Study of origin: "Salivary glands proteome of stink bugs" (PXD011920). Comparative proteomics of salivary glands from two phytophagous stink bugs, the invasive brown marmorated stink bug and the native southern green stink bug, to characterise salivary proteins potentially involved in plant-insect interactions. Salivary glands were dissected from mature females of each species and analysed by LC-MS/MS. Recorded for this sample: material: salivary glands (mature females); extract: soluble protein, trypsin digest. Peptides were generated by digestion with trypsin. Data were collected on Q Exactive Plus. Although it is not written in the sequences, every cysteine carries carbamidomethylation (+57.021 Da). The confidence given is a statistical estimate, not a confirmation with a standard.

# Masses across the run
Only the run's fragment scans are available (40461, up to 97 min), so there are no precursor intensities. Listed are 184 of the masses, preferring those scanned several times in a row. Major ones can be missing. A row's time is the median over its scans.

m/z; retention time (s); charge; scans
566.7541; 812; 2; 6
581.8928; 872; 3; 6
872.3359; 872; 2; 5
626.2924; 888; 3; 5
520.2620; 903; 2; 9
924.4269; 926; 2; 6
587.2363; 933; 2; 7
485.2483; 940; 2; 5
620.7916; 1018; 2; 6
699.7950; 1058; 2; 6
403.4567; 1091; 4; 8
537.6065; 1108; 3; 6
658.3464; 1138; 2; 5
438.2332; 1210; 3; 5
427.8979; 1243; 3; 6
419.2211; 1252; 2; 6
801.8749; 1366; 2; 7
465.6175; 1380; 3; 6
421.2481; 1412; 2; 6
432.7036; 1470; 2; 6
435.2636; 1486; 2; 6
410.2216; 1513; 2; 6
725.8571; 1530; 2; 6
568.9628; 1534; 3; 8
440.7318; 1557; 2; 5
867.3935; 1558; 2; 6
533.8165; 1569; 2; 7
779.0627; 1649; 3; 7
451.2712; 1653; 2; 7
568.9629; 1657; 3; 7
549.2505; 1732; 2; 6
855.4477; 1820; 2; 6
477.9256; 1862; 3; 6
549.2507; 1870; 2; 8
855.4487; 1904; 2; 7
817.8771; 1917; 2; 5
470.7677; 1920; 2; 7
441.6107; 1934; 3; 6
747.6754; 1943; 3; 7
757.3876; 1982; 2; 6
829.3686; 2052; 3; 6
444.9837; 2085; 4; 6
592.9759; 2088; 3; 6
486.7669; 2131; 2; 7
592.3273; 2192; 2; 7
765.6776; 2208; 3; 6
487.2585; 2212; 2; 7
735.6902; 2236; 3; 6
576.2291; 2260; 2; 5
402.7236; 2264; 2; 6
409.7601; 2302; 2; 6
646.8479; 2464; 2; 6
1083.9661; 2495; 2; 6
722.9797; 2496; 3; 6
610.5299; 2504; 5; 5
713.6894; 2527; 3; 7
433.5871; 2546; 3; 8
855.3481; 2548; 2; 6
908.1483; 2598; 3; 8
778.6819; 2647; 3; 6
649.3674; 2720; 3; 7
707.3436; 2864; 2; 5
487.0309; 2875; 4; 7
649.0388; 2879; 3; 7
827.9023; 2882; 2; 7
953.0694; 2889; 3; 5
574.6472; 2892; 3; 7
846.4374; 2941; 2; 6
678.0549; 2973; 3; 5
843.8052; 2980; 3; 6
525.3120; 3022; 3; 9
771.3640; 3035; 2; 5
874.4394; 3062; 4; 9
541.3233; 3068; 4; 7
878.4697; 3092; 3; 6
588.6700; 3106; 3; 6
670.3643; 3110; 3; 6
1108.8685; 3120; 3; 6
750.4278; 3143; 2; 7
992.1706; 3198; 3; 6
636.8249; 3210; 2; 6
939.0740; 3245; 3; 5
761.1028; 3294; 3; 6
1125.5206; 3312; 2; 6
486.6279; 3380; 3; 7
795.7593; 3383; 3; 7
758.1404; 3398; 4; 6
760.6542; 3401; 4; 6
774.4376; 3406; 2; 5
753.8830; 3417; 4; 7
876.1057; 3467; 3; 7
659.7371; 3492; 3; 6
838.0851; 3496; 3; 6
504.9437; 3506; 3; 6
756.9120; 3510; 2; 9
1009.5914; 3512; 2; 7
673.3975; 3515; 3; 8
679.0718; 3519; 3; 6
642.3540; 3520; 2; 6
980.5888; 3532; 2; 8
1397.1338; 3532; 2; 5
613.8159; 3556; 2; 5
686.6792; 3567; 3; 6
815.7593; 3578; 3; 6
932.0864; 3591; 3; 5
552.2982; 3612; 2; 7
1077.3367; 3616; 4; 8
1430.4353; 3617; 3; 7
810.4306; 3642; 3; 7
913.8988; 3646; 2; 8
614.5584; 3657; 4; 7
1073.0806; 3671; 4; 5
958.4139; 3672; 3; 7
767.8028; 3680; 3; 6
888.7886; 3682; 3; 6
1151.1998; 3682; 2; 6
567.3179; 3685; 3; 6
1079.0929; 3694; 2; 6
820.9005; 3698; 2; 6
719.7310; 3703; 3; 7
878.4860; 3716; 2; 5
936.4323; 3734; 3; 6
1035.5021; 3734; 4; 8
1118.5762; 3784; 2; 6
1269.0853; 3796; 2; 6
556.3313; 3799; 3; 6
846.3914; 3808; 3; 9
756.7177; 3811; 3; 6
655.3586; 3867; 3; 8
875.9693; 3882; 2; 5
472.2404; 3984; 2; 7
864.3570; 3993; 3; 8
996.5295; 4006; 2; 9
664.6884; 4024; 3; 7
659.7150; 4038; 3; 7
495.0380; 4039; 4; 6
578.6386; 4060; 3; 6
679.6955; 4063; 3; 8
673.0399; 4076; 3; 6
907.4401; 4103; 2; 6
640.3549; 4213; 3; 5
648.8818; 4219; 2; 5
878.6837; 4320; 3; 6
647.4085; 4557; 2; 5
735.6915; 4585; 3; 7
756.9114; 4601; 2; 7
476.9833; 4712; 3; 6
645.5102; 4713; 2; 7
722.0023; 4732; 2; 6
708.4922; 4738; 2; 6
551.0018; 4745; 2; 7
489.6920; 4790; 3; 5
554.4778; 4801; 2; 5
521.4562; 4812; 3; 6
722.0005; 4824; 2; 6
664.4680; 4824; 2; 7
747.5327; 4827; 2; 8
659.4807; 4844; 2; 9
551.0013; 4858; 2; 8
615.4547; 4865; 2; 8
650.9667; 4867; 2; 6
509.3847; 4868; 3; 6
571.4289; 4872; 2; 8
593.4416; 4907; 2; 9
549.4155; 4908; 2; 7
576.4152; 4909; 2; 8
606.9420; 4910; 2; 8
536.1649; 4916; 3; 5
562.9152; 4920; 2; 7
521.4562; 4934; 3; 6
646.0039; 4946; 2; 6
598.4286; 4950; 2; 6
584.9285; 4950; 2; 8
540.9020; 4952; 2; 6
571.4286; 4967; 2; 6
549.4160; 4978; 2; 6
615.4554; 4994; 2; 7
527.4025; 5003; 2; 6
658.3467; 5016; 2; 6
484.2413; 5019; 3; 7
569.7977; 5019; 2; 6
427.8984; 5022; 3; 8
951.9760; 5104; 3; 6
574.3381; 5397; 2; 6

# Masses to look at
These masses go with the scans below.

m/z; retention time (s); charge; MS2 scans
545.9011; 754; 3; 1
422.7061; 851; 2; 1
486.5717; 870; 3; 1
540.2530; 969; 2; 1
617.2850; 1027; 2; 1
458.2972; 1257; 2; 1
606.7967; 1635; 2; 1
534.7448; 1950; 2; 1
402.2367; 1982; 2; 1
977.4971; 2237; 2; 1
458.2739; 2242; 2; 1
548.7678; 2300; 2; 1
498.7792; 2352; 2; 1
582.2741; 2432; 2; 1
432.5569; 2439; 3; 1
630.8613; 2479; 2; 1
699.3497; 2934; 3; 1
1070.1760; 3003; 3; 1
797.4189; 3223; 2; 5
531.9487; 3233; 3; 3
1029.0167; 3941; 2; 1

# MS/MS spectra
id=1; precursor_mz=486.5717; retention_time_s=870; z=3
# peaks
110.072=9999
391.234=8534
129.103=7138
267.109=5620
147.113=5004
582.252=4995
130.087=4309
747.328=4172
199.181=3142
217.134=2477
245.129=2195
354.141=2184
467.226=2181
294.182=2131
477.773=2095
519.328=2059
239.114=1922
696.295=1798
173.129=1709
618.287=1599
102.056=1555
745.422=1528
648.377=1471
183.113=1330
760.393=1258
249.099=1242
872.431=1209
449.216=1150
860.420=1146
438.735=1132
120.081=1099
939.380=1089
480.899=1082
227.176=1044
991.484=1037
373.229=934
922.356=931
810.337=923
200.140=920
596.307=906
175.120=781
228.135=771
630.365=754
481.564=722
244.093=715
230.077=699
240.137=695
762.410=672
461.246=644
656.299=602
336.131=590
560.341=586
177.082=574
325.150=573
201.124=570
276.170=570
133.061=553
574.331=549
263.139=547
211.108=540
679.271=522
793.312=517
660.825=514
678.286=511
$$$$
Assigned peaks: 110.072 = H immonium, 391.234 = y3, 129.103 = y1-H2O, 267.109 = b2, 147.113 = y1, 582.252 = b5, 130.087 = y1-NH3, 217.134 = internal PF-CO, 245.129 = internal PF, 354.141 = b3, 467.226 = b4, 294.182 = y2, 519.328 = y4, 239.114 = a2, 696.295 = b6, 173.129 = internal SL-CO, 102.056 = E immonium, 648.377 = y5, 183.113 = internal SL-H2O, 249.099 = b2-H2O, 449.216 = b4-H2O, 438.735 = y7 2+, 120.081 = F immonium, 939.380 = b8, 480.899 = precursor-NH3 3+, 991.484 = y8, 922.356 = b8-NH3, 810.337 = b7, 596.307 = y10 2+, 630.365 = y5-H2O, 244.093 = internal NE, 230.077 = internal DN, 762.410 = y6, 656.299 = b11 2+, 336.131 = b3-H2O, 201.124 = internal SL, 276.170 = y2-H2O, 679.271 = b6-NH3, 793.312 = b7-NH3, 660.825 = y11 2+, 678.286 = b6-H2O
Peptide matches:
  HESLDNNEKPFK: high, 99%

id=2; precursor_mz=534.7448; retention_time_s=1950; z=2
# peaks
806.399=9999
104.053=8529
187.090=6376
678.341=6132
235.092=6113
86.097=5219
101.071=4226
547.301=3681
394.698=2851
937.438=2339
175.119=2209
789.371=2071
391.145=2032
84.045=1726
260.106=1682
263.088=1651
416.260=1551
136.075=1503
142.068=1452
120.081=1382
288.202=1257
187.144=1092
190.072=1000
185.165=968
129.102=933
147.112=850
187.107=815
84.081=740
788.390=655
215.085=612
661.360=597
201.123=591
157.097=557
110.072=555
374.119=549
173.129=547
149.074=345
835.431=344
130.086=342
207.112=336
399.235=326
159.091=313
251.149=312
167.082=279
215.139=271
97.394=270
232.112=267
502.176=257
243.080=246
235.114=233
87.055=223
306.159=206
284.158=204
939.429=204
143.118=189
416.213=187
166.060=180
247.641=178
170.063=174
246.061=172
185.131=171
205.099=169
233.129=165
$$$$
Assigned peaks: 806.399 = y6, 104.053 = M immonium, 678.341 = y5, 235.092 = a2, 86.097 = L/I immonium, 101.071 = Q immonium, 547.301 = y4, 937.438 = y7, 175.119 = y1, 789.371 = y6-NH3, 391.145 = b3, 84.045 = Q-NH3 immonium, 260.106 = internal MQ, 263.088 = b2, 416.260 = y3, 288.202 = y2, 374.119 = b3-NH3, 399.235 = y3-NH3, 232.112 = internal MQ-CO
Peptide matches:
  MMQMMQLR: high, 99%

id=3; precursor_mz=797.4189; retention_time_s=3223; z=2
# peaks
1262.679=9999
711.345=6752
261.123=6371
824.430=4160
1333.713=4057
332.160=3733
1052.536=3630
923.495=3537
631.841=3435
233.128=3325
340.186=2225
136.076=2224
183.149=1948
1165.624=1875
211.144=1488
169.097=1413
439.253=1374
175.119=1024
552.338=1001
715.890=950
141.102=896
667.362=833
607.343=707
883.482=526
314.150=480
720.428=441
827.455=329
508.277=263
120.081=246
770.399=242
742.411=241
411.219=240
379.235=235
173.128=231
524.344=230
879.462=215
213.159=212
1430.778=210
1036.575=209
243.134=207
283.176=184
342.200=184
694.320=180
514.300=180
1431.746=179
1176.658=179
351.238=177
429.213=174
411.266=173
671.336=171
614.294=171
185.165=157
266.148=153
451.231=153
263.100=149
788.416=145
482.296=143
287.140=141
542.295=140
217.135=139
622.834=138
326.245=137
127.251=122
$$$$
Assigned peaks: 1262.679 = y10, 711.345 = y5, 261.123 = b2, 824.430 = y6, 1333.713 = y11, 332.160 = b3, 1052.536 = y8, 923.495 = y7, 631.841 = y10 2+, 233.128 = a2, 340.186 = internal PLE, 136.076 = Y immonium, 183.149 = internal PL-CO, 1165.624 = y9, 211.144 = internal PL, 169.097 = internal PA, 439.253 = internal PLEV, 175.119 = y1, 552.338 = internal PLEVL, 715.890 = y12 2+, 141.102 = internal PA-CO, 667.362 = y11 2+, 607.343 = internal PAPLEV, 883.482 = b8, 314.150 = b3-H2O, 508.277 = internal PAPLE, 120.081 = F immonium, 770.399 = b7, 742.411 = a7, 379.235 = internal PAPL, 213.159 = internal VL, 1430.778 = y12, 243.134 = internal LE, 342.200 = internal LEV, 694.320 = y5-NH3, 514.300 = a5, 429.213 = b4, 671.336 = b6, 614.294 = y4, 185.165 = internal VL-CO, 266.148 = internal PAP, 451.231 = y3, 788.416 = precursor-H2O 2+, 287.140 = y2-NH3, 542.295 = b5, 622.834 = y10-H2O 2+
Peptide matches:
  YPAPLEVLPYFER: high, 99%

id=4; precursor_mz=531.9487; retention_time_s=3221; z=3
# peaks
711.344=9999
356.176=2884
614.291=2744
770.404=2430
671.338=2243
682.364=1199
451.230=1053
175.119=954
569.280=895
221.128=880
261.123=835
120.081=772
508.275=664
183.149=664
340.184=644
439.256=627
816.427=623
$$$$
Same neutral mass as scan 3, at another charge and at about the same time. Shared peaks include scan 3's b2, b6, b7, y1, y3, y4 and y5.
Assigned peaks: 711.344 = y5, 356.176 = y5 2+, 614.291 = y4, 770.404 = b7, 671.338 = b6, 451.230 = y3, 175.119 = y1, 261.123 = b2, 120.081 = F immonium, 508.275 = internal PAPLE, 340.184 = internal PLE, 439.256 = internal PLEV
Peptide matches:
  YPAPLEVLPYFER: high, 99%

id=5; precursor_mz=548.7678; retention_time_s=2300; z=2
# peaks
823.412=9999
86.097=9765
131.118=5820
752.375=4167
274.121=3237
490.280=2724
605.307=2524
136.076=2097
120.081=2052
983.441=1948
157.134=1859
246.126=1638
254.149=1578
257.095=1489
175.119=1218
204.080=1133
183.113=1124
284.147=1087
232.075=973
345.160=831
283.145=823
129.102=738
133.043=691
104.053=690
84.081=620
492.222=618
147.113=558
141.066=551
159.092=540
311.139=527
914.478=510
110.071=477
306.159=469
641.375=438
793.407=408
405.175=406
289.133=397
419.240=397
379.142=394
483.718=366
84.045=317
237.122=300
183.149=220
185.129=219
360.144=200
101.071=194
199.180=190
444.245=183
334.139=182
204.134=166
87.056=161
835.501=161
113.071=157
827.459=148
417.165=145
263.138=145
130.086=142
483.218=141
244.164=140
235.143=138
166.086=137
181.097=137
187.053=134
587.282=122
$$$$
Assigned peaks: 823.412 = y7, 86.097 = L/I immonium, 752.375 = y6, 274.121 = b2, 490.280 = y4, 605.307 = y5, 120.081 = F immonium, 983.441 = y8, 157.134 = internal AI-CO, 246.126 = a2, 175.119 = y1, 204.080 = internal CA-CO, 232.075 = internal CA, 345.160 = b3, 133.043 = C(cam) immonium, 104.053 = M immonium, 492.222 = b4, 306.159 = y2, 405.175 = internal AFDA, 289.133 = y2-NH3, 419.240 = y3, 379.142 = internal CAF, 185.129 = internal AI, 334.139 = internal AFD, 483.218 = y8-H2O 2+
Peptide matches:
  LCAFDAIMR: high, 99%

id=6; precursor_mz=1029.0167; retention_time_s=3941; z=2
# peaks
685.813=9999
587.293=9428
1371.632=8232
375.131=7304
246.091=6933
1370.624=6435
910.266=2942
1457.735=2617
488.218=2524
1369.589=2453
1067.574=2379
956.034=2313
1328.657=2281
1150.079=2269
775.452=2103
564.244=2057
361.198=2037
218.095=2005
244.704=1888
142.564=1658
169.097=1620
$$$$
Assigned peaks: 375.131 = b3, 246.091 = b2, 488.218 = b4, 1067.574 = y9, 1328.657 = y11, 775.452 = y7, 218.095 = a2
Peptide matches:
  NMELLQNFYETTLEALK: fairly high, 90%

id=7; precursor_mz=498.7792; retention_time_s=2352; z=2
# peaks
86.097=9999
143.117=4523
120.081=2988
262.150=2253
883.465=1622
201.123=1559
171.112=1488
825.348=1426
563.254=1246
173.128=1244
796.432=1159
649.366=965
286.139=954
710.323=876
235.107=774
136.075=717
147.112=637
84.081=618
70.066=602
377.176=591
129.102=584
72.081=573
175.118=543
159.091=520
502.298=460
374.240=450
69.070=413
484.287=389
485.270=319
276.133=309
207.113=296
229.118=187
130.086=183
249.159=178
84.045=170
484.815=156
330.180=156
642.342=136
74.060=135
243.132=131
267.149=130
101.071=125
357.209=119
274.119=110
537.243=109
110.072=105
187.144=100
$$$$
Assigned peaks: 86.097 = L/I immonium, 120.081 = F immonium, 883.465 = y7, 201.123 = b2, 173.128 = a2, 796.432 = y6, 649.366 = y5, 235.107 = internal SF, 147.112 = y1, 84.081 = K-NH3 immonium, 129.102 = y1-H2O, 502.298 = y4, 374.240 = y3, 484.287 = y4-H2O, 485.270 = y4-NH3, 276.133 = internal FQ, 207.113 = internal SF-CO, 130.086 = y1-NH3, 84.045 = Q-NH3 immonium, 330.180 = b3-H2O, 101.071 = Q immonium, 357.209 = y3-NH3, 537.243 = internal FFQN
Peptide matches:
  ISFFQNLK: high, 98%

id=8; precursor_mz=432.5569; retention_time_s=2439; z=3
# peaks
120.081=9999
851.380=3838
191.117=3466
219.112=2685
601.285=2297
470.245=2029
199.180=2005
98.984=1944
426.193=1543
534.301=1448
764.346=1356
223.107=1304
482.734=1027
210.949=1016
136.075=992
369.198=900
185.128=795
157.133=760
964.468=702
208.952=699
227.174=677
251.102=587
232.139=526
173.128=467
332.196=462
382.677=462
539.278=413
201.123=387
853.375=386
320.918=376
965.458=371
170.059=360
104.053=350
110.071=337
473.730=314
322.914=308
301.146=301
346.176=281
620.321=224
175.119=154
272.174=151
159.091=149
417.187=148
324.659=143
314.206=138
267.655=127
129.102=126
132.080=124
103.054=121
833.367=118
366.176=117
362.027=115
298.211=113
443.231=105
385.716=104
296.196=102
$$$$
Assigned peaks: 120.081 = F immonium, 851.380 = y7, 191.117 = a2, 219.112 = b2, 601.285 = y5, 470.245 = y4, 199.180 = internal LL-CO, 426.193 = y7 2+, 764.346 = y6, 223.107 = internal SY-CO, 482.734 = y8 2+, 136.075 = Y immonium, 369.198 = y3, 185.128 = internal AL, 157.133 = internal AL-CO, 964.468 = y8, 227.174 = internal LL, 251.102 = internal SY, 232.139 = y2, 173.128 = internal LS-CO, 332.196 = b3, 382.677 = y6 2+, 539.278 = y9 2+, 201.123 = internal LS, 104.053 = M immonium, 110.071 = H immonium, 473.730 = y8-H2O 2+, 301.146 = y5 2+, 175.119 = y1, 417.187 = y7-H2O 2+, 314.206 = internal LLS, 833.367 = y7-H2O, 298.211 = internal ALL, 296.196 = internal LLS-H2O
Peptide matches:
  FALLSYMTHGR: high, 99%

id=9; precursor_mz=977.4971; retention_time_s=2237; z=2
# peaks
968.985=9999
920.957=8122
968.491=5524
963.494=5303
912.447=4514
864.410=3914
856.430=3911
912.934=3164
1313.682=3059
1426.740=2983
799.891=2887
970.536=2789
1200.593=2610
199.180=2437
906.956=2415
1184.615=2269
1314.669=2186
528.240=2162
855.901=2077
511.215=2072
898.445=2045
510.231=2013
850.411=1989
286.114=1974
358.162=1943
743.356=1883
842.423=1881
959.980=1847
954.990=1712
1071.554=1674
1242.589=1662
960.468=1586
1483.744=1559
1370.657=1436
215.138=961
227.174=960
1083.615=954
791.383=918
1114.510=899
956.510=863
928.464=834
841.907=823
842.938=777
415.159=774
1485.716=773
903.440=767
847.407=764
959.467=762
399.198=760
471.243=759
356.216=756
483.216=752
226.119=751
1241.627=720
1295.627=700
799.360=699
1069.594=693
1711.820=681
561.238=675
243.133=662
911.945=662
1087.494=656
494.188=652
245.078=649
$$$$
Assigned peaks: -
Peptide matches: no peptide assigned

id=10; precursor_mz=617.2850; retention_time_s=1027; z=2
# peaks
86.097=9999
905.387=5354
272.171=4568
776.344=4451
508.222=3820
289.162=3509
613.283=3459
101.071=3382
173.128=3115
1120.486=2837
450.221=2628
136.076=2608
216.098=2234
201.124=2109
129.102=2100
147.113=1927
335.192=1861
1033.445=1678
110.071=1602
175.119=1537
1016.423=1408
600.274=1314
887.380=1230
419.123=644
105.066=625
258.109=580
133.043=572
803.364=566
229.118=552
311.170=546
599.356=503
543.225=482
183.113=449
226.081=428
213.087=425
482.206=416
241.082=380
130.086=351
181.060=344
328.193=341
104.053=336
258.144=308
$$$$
Assigned peaks: 86.097 = L/I immonium, 905.387 = y7, 776.344 = y6, 508.222 = y8-H2O 2+, 613.283 = y5, 101.071 = Q immonium, 173.128 = a2, 1120.486 = y9, 450.221 = y4, 136.076 = Y immonium, 216.098 = internal SQ, 201.124 = b2, 129.102 = y1-H2O, 147.113 = y1, 335.192 = y3, 1033.445 = y8, 1016.423 = y8-NH3, 887.380 = y7-H2O, 258.109 = internal QE, 311.170 = b3-H2O, 183.113 = b2-H2O, 130.086 = y1-NH3
Peptide matches:
  LSQEYYDSTK: high, 99%

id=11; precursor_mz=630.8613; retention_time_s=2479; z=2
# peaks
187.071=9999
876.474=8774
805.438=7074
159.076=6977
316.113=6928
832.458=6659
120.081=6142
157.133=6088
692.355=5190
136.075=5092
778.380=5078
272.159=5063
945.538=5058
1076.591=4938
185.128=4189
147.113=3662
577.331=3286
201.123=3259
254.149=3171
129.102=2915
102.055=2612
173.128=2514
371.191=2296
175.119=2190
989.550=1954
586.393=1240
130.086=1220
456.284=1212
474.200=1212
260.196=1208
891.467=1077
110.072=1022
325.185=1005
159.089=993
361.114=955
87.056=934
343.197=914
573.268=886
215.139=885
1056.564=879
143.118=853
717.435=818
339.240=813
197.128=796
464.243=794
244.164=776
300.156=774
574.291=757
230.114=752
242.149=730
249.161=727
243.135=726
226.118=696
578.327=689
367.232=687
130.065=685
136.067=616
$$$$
Assigned peaks: 876.474 = y8, 805.438 = y7, 157.133 = a2, 692.355 = y6, 272.159 = b3, 1076.591 = y10, 185.128 = b2, 577.331 = y5, 254.149 = b3-H2O, 175.119 = y1, 989.550 = y9, 456.284 = b5, 464.243 = y4, 244.164 = a3, 300.156 = internal ALD, 367.232 = b4-H2O
Peptide matches:
  ALSLALDLTTSR: high, 99%

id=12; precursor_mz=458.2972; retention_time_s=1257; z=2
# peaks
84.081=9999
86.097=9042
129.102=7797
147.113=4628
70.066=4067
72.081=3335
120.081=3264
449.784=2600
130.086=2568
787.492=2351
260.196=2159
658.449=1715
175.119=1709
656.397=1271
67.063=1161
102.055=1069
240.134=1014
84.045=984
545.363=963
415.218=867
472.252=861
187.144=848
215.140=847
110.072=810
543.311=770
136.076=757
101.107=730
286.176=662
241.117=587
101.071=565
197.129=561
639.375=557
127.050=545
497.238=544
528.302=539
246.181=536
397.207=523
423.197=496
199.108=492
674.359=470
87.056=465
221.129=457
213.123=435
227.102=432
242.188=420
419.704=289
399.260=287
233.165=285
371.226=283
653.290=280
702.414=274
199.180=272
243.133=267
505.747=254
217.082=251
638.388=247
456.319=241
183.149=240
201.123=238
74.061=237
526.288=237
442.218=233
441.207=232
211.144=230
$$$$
Assigned peaks: 84.081 = K-NH3 immonium, 86.097 = L/I immonium, 129.102 = y1-H2O, 147.113 = y1, 449.784 = precursor-NH3 2+, 130.086 = y1-NH3, 787.492 = y7, 260.196 = y2, 658.449 = y6, 656.397 = b6, 102.055 = E immonium, 240.134 = b2-H2O, 84.045 = E-H2O immonium, 545.363 = y5, 415.218 = internal EITA, 543.311 = b5, 101.107 = a1, 286.176 = internal ITA, 241.117 = b2-NH3, 639.375 = b6-NH3, 242.188 = y2-H2O, 399.260 = internal ITAI, 371.226 = b3, 638.388 = b6-H2O, 74.061 = T immonium, 526.288 = b5-NH3
Peptide matches:
  KEITAILK: high, 99%

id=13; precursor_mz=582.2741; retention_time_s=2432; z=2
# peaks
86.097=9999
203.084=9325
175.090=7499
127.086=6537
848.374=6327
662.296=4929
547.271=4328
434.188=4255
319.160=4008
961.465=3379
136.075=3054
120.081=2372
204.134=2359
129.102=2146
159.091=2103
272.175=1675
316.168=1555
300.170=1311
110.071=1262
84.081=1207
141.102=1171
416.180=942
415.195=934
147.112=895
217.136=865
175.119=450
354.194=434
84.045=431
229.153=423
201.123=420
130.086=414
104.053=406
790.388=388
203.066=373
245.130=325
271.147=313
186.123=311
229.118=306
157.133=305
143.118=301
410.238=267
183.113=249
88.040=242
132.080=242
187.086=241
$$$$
Assigned peaks: 86.097 = L/I immonium, 203.084 = b2, 175.090 = a2, 848.374 = y7, 662.296 = y6, 547.271 = y5, 434.188 = y4, 319.160 = y3, 961.465 = y8, 204.134 = y2, 129.102 = y1-H2O, 159.091 = W immonium, 272.175 = internal LW-CO, 316.168 = b3, 300.170 = internal LW, 84.081 = K-NH3 immonium, 416.180 = y4-H2O, 415.195 = internal LWD, 147.112 = y1, 217.136 = internal ML-CO, 201.123 = internal DL-CO, 130.086 = y1-NH3, 104.053 = M immonium, 245.130 = internal ML, 186.123 = y2-H2O, 229.118 = internal DL, 88.040 = D immonium
Peptide matches:
  AMLWDLN[+0.9840]DGK: high, 99%

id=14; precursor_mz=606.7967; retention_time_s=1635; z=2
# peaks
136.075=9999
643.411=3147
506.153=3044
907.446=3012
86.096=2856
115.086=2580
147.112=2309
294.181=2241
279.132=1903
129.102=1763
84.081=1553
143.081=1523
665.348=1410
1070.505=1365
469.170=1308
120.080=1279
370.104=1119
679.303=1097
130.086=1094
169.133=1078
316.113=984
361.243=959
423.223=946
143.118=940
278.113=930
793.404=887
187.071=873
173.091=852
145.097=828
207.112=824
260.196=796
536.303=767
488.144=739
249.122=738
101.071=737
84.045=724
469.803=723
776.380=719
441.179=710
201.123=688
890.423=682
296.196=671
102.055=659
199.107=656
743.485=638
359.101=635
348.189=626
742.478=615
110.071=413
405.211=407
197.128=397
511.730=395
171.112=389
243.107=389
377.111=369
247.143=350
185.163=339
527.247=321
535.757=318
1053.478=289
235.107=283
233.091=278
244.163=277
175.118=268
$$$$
Assigned peaks: 136.075 = Y immonium, 907.446 = y7, 86.096 = L/I immonium, 115.086 = a2, 147.112 = y1, 294.181 = y2, 129.102 = y1-H2O, 84.081 = K-NH3 immonium, 143.081 = b2, 665.348 = y5, 1070.505 = y8, 120.080 = F immonium, 130.086 = y1-NH3, 423.223 = y3, 278.113 = internal YN, 793.404 = y6, 207.112 = internal AY-CO, 536.303 = y4, 101.071 = Q immonium, 84.045 = E-H2O immonium, 776.380 = y6-NH3, 890.423 = y7-NH3, 102.055 = E immonium, 405.211 = y3-H2O, 243.107 = internal NQ, 527.247 = y8-NH3 2+, 535.757 = y8 2+, 1053.478 = y8-NH3, 235.107 = internal AY
Peptide matches:
  AAYNQELEFK: high, 99%

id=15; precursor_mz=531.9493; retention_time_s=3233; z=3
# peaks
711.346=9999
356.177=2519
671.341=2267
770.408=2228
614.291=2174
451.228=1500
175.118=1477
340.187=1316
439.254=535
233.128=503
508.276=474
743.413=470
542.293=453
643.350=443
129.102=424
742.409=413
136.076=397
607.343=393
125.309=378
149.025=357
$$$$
The same precursor as scan 4 and at about the same time. The peaks in common include that scan's b6, b7, y1, y3, y4, y5 and y5 2+.
Assigned peaks: 711.346 = y5, 356.177 = y5 2+, 671.341 = b6, 770.408 = b7, 614.291 = y4, 451.228 = y3, 175.118 = y1, 340.187 = internal PLE, 439.254 = internal PLEV, 233.128 = a2, 508.276 = internal PAPLE, 542.293 = b5, 742.409 = a7, 136.076 = Y immonium, 607.343 = internal PAPLEV
Peptide matches:
  YPAPLEVLPYFER: high, 99%

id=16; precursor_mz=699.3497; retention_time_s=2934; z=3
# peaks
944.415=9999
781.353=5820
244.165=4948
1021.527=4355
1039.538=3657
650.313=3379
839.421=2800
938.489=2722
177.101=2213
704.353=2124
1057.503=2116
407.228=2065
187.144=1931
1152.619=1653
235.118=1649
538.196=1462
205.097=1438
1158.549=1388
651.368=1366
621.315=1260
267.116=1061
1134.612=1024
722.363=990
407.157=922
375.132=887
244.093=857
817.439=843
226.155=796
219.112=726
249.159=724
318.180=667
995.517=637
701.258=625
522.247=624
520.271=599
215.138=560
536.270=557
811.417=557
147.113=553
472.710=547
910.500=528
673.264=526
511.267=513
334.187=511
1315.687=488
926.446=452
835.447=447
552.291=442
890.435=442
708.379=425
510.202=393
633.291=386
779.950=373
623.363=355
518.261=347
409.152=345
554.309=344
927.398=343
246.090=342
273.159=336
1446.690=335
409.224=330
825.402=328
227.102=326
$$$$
Assigned peaks: 944.415 = y7, 781.353 = y6, 244.165 = y2, 1021.527 = b10-H2O, 1039.538 = b10, 650.313 = y5, 839.421 = b8, 938.489 = b9, 177.101 = a2, 1057.503 = y8, 407.228 = y3, 187.144 = internal TI-CO, 1152.619 = b11, 235.118 = internal PH, 538.196 = internal YMNE, 205.097 = b2, 1158.549 = y9, 621.315 = internal PHVGMV, 1134.612 = b11-H2O, 407.157 = internal NEY, 375.132 = internal MNE, 244.093 = internal NE, 226.155 = y2-H2O, 318.180 = b3, 522.247 = internal PHVGM, 520.271 = b10 2+, 215.138 = internal TI, 536.270 = y4, 147.113 = y1, 472.710 = y7 2+, 910.500 = a9, 511.267 = b10-H2O 2+, 334.187 = internal PHV, 1315.687 = b12, 552.291 = b5, 708.379 = b7, 633.291 = y5-NH3, 518.261 = y4-H2O, 409.152 = internal YMN, 246.090 = internal MN
Peptide matches:
  GFLPHVGMVTIYMNEYPK: high, 99%

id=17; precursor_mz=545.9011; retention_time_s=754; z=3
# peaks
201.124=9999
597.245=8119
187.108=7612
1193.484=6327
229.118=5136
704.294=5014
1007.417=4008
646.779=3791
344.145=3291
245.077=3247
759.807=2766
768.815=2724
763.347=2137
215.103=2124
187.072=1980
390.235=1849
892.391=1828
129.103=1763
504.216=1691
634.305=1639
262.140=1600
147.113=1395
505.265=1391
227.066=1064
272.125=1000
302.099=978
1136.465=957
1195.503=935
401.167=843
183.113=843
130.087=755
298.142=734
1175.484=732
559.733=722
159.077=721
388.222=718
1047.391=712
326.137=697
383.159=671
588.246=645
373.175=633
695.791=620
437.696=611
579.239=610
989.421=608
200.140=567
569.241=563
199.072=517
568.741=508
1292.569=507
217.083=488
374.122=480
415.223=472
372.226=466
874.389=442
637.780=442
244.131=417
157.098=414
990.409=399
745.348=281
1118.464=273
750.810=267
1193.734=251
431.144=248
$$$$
Assigned peaks: 201.124 = a2, 597.245 = y10 2+, 187.108 = y3-NH3 2+, 1193.484 = y10, 229.118 = b2, 704.294 = y12 2+, 1007.417 = y8, 646.779 = y11 2+, 344.145 = b3, 245.077 = internal ED, 759.807 = y13-H2O 2+, 768.815 = y13 2+, 763.347 = y6, 215.103 = internal DV, 187.072 = internal GE, 390.235 = y3, 892.391 = y7, 129.103 = y1-H2O, 504.216 = y8 2+, 634.305 = y5, 262.140 = y2, 147.113 = y1, 505.265 = y4, 227.066 = internal ED-H2O, 272.125 = internal DVG, 302.099 = internal GED, 1136.465 = y9, 401.167 = internal EDVG, 130.087 = y1-NH3, 559.733 = y9-H2O 2+, 159.077 = internal GE-CO, 326.137 = b3-H2O, 588.246 = y10-H2O 2+, 373.175 = y6-H2O 2+, 437.696 = y7-H2O 2+, 217.083 = internal ED-CO, 374.122 = internal EDE, 372.226 = y3-H2O, 874.389 = y7-H2O, 637.780 = y11-H2O 2+, 244.131 = y2-H2O, 157.098 = internal VG, 431.144 = internal GEDE
Peptide matches:
  VEDVGEDEEEDKDK: high, 99%

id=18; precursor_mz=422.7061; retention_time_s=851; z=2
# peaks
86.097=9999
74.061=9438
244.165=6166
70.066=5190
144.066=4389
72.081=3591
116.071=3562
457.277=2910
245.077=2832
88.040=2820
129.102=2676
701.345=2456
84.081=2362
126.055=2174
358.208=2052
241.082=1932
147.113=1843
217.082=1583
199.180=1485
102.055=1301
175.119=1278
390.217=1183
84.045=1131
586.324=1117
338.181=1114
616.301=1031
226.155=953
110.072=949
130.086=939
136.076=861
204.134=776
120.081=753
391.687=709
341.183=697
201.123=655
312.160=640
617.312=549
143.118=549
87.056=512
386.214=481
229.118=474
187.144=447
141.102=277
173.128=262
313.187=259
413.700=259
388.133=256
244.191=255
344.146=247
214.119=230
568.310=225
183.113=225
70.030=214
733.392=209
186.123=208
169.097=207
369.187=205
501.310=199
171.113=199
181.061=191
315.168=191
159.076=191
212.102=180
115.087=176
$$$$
Assigned peaks: 74.061 = T immonium, 244.165 = y2, 70.066 = P immonium, 144.066 = b1, 72.081 = V immonium, 116.071 = a1, 457.277 = y4, 245.077 = internal DE, 88.040 = D immonium, 129.102 = y1-H2O, 701.345 = y6, 84.081 = K-NH3 immonium, 358.208 = y3, 241.082 = b2-H2O, 147.113 = y1, 217.082 = internal DE-CO, 102.055 = E immonium, 84.045 = E-H2O immonium, 586.324 = y5, 226.155 = y2-H2O, 130.086 = y1-NH3, 341.183 = y3-NH3, 201.123 = internal EV-CO, 87.056 = N immonium, 229.118 = internal EV, 413.700 = precursor-H2O 2+, 388.133 = b3, 344.146 = internal DEV, 214.119 = internal VN, 568.310 = y5-H2O, 186.123 = internal VN-CO, 212.102 = internal NP
Peptide matches:
  [+42.0106]-TDEVNPK: high, 99%

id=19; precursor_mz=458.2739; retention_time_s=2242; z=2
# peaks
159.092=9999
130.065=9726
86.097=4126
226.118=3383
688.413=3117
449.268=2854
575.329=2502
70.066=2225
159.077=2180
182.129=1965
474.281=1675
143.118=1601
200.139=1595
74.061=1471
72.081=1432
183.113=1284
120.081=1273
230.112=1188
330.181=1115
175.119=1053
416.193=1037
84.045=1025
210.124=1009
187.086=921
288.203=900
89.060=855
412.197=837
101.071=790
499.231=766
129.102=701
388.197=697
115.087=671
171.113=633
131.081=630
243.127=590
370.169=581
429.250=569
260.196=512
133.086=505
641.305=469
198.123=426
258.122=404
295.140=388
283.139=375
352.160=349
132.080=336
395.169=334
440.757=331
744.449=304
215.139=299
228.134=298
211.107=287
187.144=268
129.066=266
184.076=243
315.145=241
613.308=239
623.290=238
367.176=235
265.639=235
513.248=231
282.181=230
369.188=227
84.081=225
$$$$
Assigned peaks: 159.092 = W immonium, 86.097 = L/I immonium, 688.413 = y5, 449.268 = precursor-H2O 2+, 575.329 = y4, 474.281 = y3, 200.139 = a2, 74.061 = T immonium, 72.081 = V immonium, 175.119 = y1, 84.045 = Q-NH3 immonium, 210.124 = b2-H2O, 288.203 = y2, 101.071 = a1, 215.139 = internal LT, 228.134 = b2, 211.107 = b2-NH3, 187.144 = internal LT-CO
Peptide matches:
  QVLTWLR: fairly high, 95%

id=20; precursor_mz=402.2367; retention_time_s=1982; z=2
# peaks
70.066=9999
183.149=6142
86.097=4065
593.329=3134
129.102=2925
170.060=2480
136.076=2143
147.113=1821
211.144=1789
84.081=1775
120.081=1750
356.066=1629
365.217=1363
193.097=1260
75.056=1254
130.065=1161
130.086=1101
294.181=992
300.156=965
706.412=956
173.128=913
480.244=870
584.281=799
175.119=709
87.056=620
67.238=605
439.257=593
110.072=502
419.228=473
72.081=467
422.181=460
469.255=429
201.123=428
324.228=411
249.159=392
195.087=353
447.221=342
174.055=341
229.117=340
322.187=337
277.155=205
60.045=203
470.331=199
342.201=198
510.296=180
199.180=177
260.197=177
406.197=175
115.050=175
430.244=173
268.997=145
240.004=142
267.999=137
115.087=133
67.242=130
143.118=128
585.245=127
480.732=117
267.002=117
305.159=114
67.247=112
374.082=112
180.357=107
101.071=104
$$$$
Assigned peaks: 70.066 = P immonium, 183.149 = a2, 86.097 = L/I immonium, 593.329 = y5, 129.102 = y1-H2O, 147.113 = y1, 211.144 = b2, 84.081 = K-NH3 immonium, 120.081 = F immonium, 365.217 = y3, 130.086 = y1-NH3, 294.181 = y2, 300.156 = internal LDA, 706.412 = y6, 480.244 = y4, 439.257 = b4, 201.123 = internal LD-CO, 324.228 = b3, 447.221 = internal LDAF, 229.117 = internal LD, 277.155 = y2-NH3, 342.201 = internal ILD, 510.296 = b5
Peptide matches:
  PILDAFK: fairly high, 95%

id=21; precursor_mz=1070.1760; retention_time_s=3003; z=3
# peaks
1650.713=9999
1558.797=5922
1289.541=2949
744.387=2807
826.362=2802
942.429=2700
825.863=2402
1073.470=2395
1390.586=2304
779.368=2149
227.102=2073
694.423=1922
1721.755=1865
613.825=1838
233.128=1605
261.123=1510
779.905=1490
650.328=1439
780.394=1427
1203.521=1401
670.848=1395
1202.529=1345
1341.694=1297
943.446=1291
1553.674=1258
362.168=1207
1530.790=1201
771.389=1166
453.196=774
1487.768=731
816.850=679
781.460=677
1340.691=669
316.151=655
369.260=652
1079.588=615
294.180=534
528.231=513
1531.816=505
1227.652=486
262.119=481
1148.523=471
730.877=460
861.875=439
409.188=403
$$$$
Assigned peaks: 1650.713 = y13, 1558.797 = b14, 1289.541 = y10, 744.387 = b13 2+, 826.362 = y13 2+ isotope, 942.429 = y7, 825.863 = y13 2+, 1073.470 = y8, 1390.586 = y11, 779.368 = y6, 694.423 = b6, 1721.755 = y14, 613.825 = b11 2+, 233.128 = internal PY-CO, 261.123 = internal PY, 779.905 = b14 2+, 650.328 = y5, 670.848 = b12 2+, 1202.529 = y9, 1553.674 = y12, 362.168 = internal PYT, 771.389 = b14-NH3 2+, 1487.768 = b13, 816.850 = y13-H2O 2+, 781.460 = b7, 1340.691 = b12, 316.151 = internal LDS, 369.260 = b3, 1079.588 = b10, 528.231 = y8-H2O 2+, 262.119 = internal NF, 409.188 = internal FNF
Peptide matches:
  VLRPLDSPSNFNFAPYTSEMYECTLTR: high, 99%

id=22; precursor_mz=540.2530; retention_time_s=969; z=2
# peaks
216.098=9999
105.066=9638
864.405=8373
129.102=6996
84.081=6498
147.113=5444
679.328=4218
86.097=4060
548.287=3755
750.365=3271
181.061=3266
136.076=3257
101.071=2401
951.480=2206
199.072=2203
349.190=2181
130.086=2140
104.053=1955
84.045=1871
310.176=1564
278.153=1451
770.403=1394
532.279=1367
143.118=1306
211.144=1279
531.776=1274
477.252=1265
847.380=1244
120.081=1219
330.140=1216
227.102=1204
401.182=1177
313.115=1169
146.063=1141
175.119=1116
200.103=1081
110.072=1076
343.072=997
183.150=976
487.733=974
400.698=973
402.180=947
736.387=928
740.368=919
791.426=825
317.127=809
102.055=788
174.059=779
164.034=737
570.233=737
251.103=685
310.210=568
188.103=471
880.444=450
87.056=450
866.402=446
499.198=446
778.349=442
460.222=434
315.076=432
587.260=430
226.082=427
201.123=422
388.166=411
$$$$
Assigned peaks: 216.098 = b2, 864.405 = y8, 129.102 = y1-H2O, 84.081 = K-NH3 immonium, 147.113 = y1, 679.328 = y6, 548.287 = y5, 750.365 = y7, 101.071 = Q immonium, 199.072 = b2-NH3, 349.190 = y3, 130.086 = y1-NH3, 104.053 = M immonium, 84.045 = Q-NH3 immonium, 278.153 = y2, 477.252 = y4, 847.380 = y8-NH3, 330.140 = b3, 401.182 = b4, 313.115 = b3-NH3, 200.103 = internal AQ, 402.180 = internal AMAQ, 317.127 = internal NAM, 188.103 = a2, 87.056 = N immonium, 460.222 = y4-NH3, 388.166 = internal NAMA
Peptide matches:
  SQNAMAQAMK: high, 99%

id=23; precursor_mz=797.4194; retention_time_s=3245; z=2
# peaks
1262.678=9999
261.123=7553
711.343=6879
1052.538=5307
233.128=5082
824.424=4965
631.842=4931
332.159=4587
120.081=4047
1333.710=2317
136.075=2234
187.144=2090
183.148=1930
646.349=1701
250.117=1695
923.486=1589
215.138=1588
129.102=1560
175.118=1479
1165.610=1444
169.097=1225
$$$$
The same neutral mass as scan 4, at another charge and at about the same time. Recurring here: that scan's b2, y1 and y5.
Assigned peaks: 1262.678 = y10, 261.123 = b2, 711.343 = y5, 1052.538 = y8, 233.128 = a2, 824.424 = y6, 631.842 = y10 2+, 332.159 = b3, 120.081 = F immonium, 1333.710 = y11, 136.075 = Y immonium, 923.486 = y7, 175.118 = y1, 1165.610 = y9, 169.097 = internal PA
Peptide matches:
  YPAPLEVLPYFER: high, 99%

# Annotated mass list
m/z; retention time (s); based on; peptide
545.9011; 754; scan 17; VEDVGEDEEEDKDK
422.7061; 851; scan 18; [+42.0106]-TDEVNPK
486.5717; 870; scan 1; HESLDNNEKPFK
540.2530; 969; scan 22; SQNAMAQAMK
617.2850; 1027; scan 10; LSQEYYDSTK
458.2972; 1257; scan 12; KEITAILK
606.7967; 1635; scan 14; AAYNQELEFK
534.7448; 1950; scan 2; MMQMMQLR
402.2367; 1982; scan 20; PILDAFK
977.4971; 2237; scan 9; not assigned
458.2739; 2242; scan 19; QVLTWLR
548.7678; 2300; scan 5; LCAFDAIMR
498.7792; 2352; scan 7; ISFFQNLK
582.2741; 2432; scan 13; AMLWDLN[+0.9840]DGK
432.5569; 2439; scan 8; FALLSYMTHGR
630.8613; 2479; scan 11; ALSLALDLTTSR
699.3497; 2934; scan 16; GFLPHVGMVTIYMNEYPK
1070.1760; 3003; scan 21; VLRPLDSPSNFNFAPYTSEMYECTLTR
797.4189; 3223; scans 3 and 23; YPAPLEVLPYFER
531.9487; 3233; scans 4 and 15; YPAPLEVLPYFER
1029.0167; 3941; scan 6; NMELLQNFYETTLEALK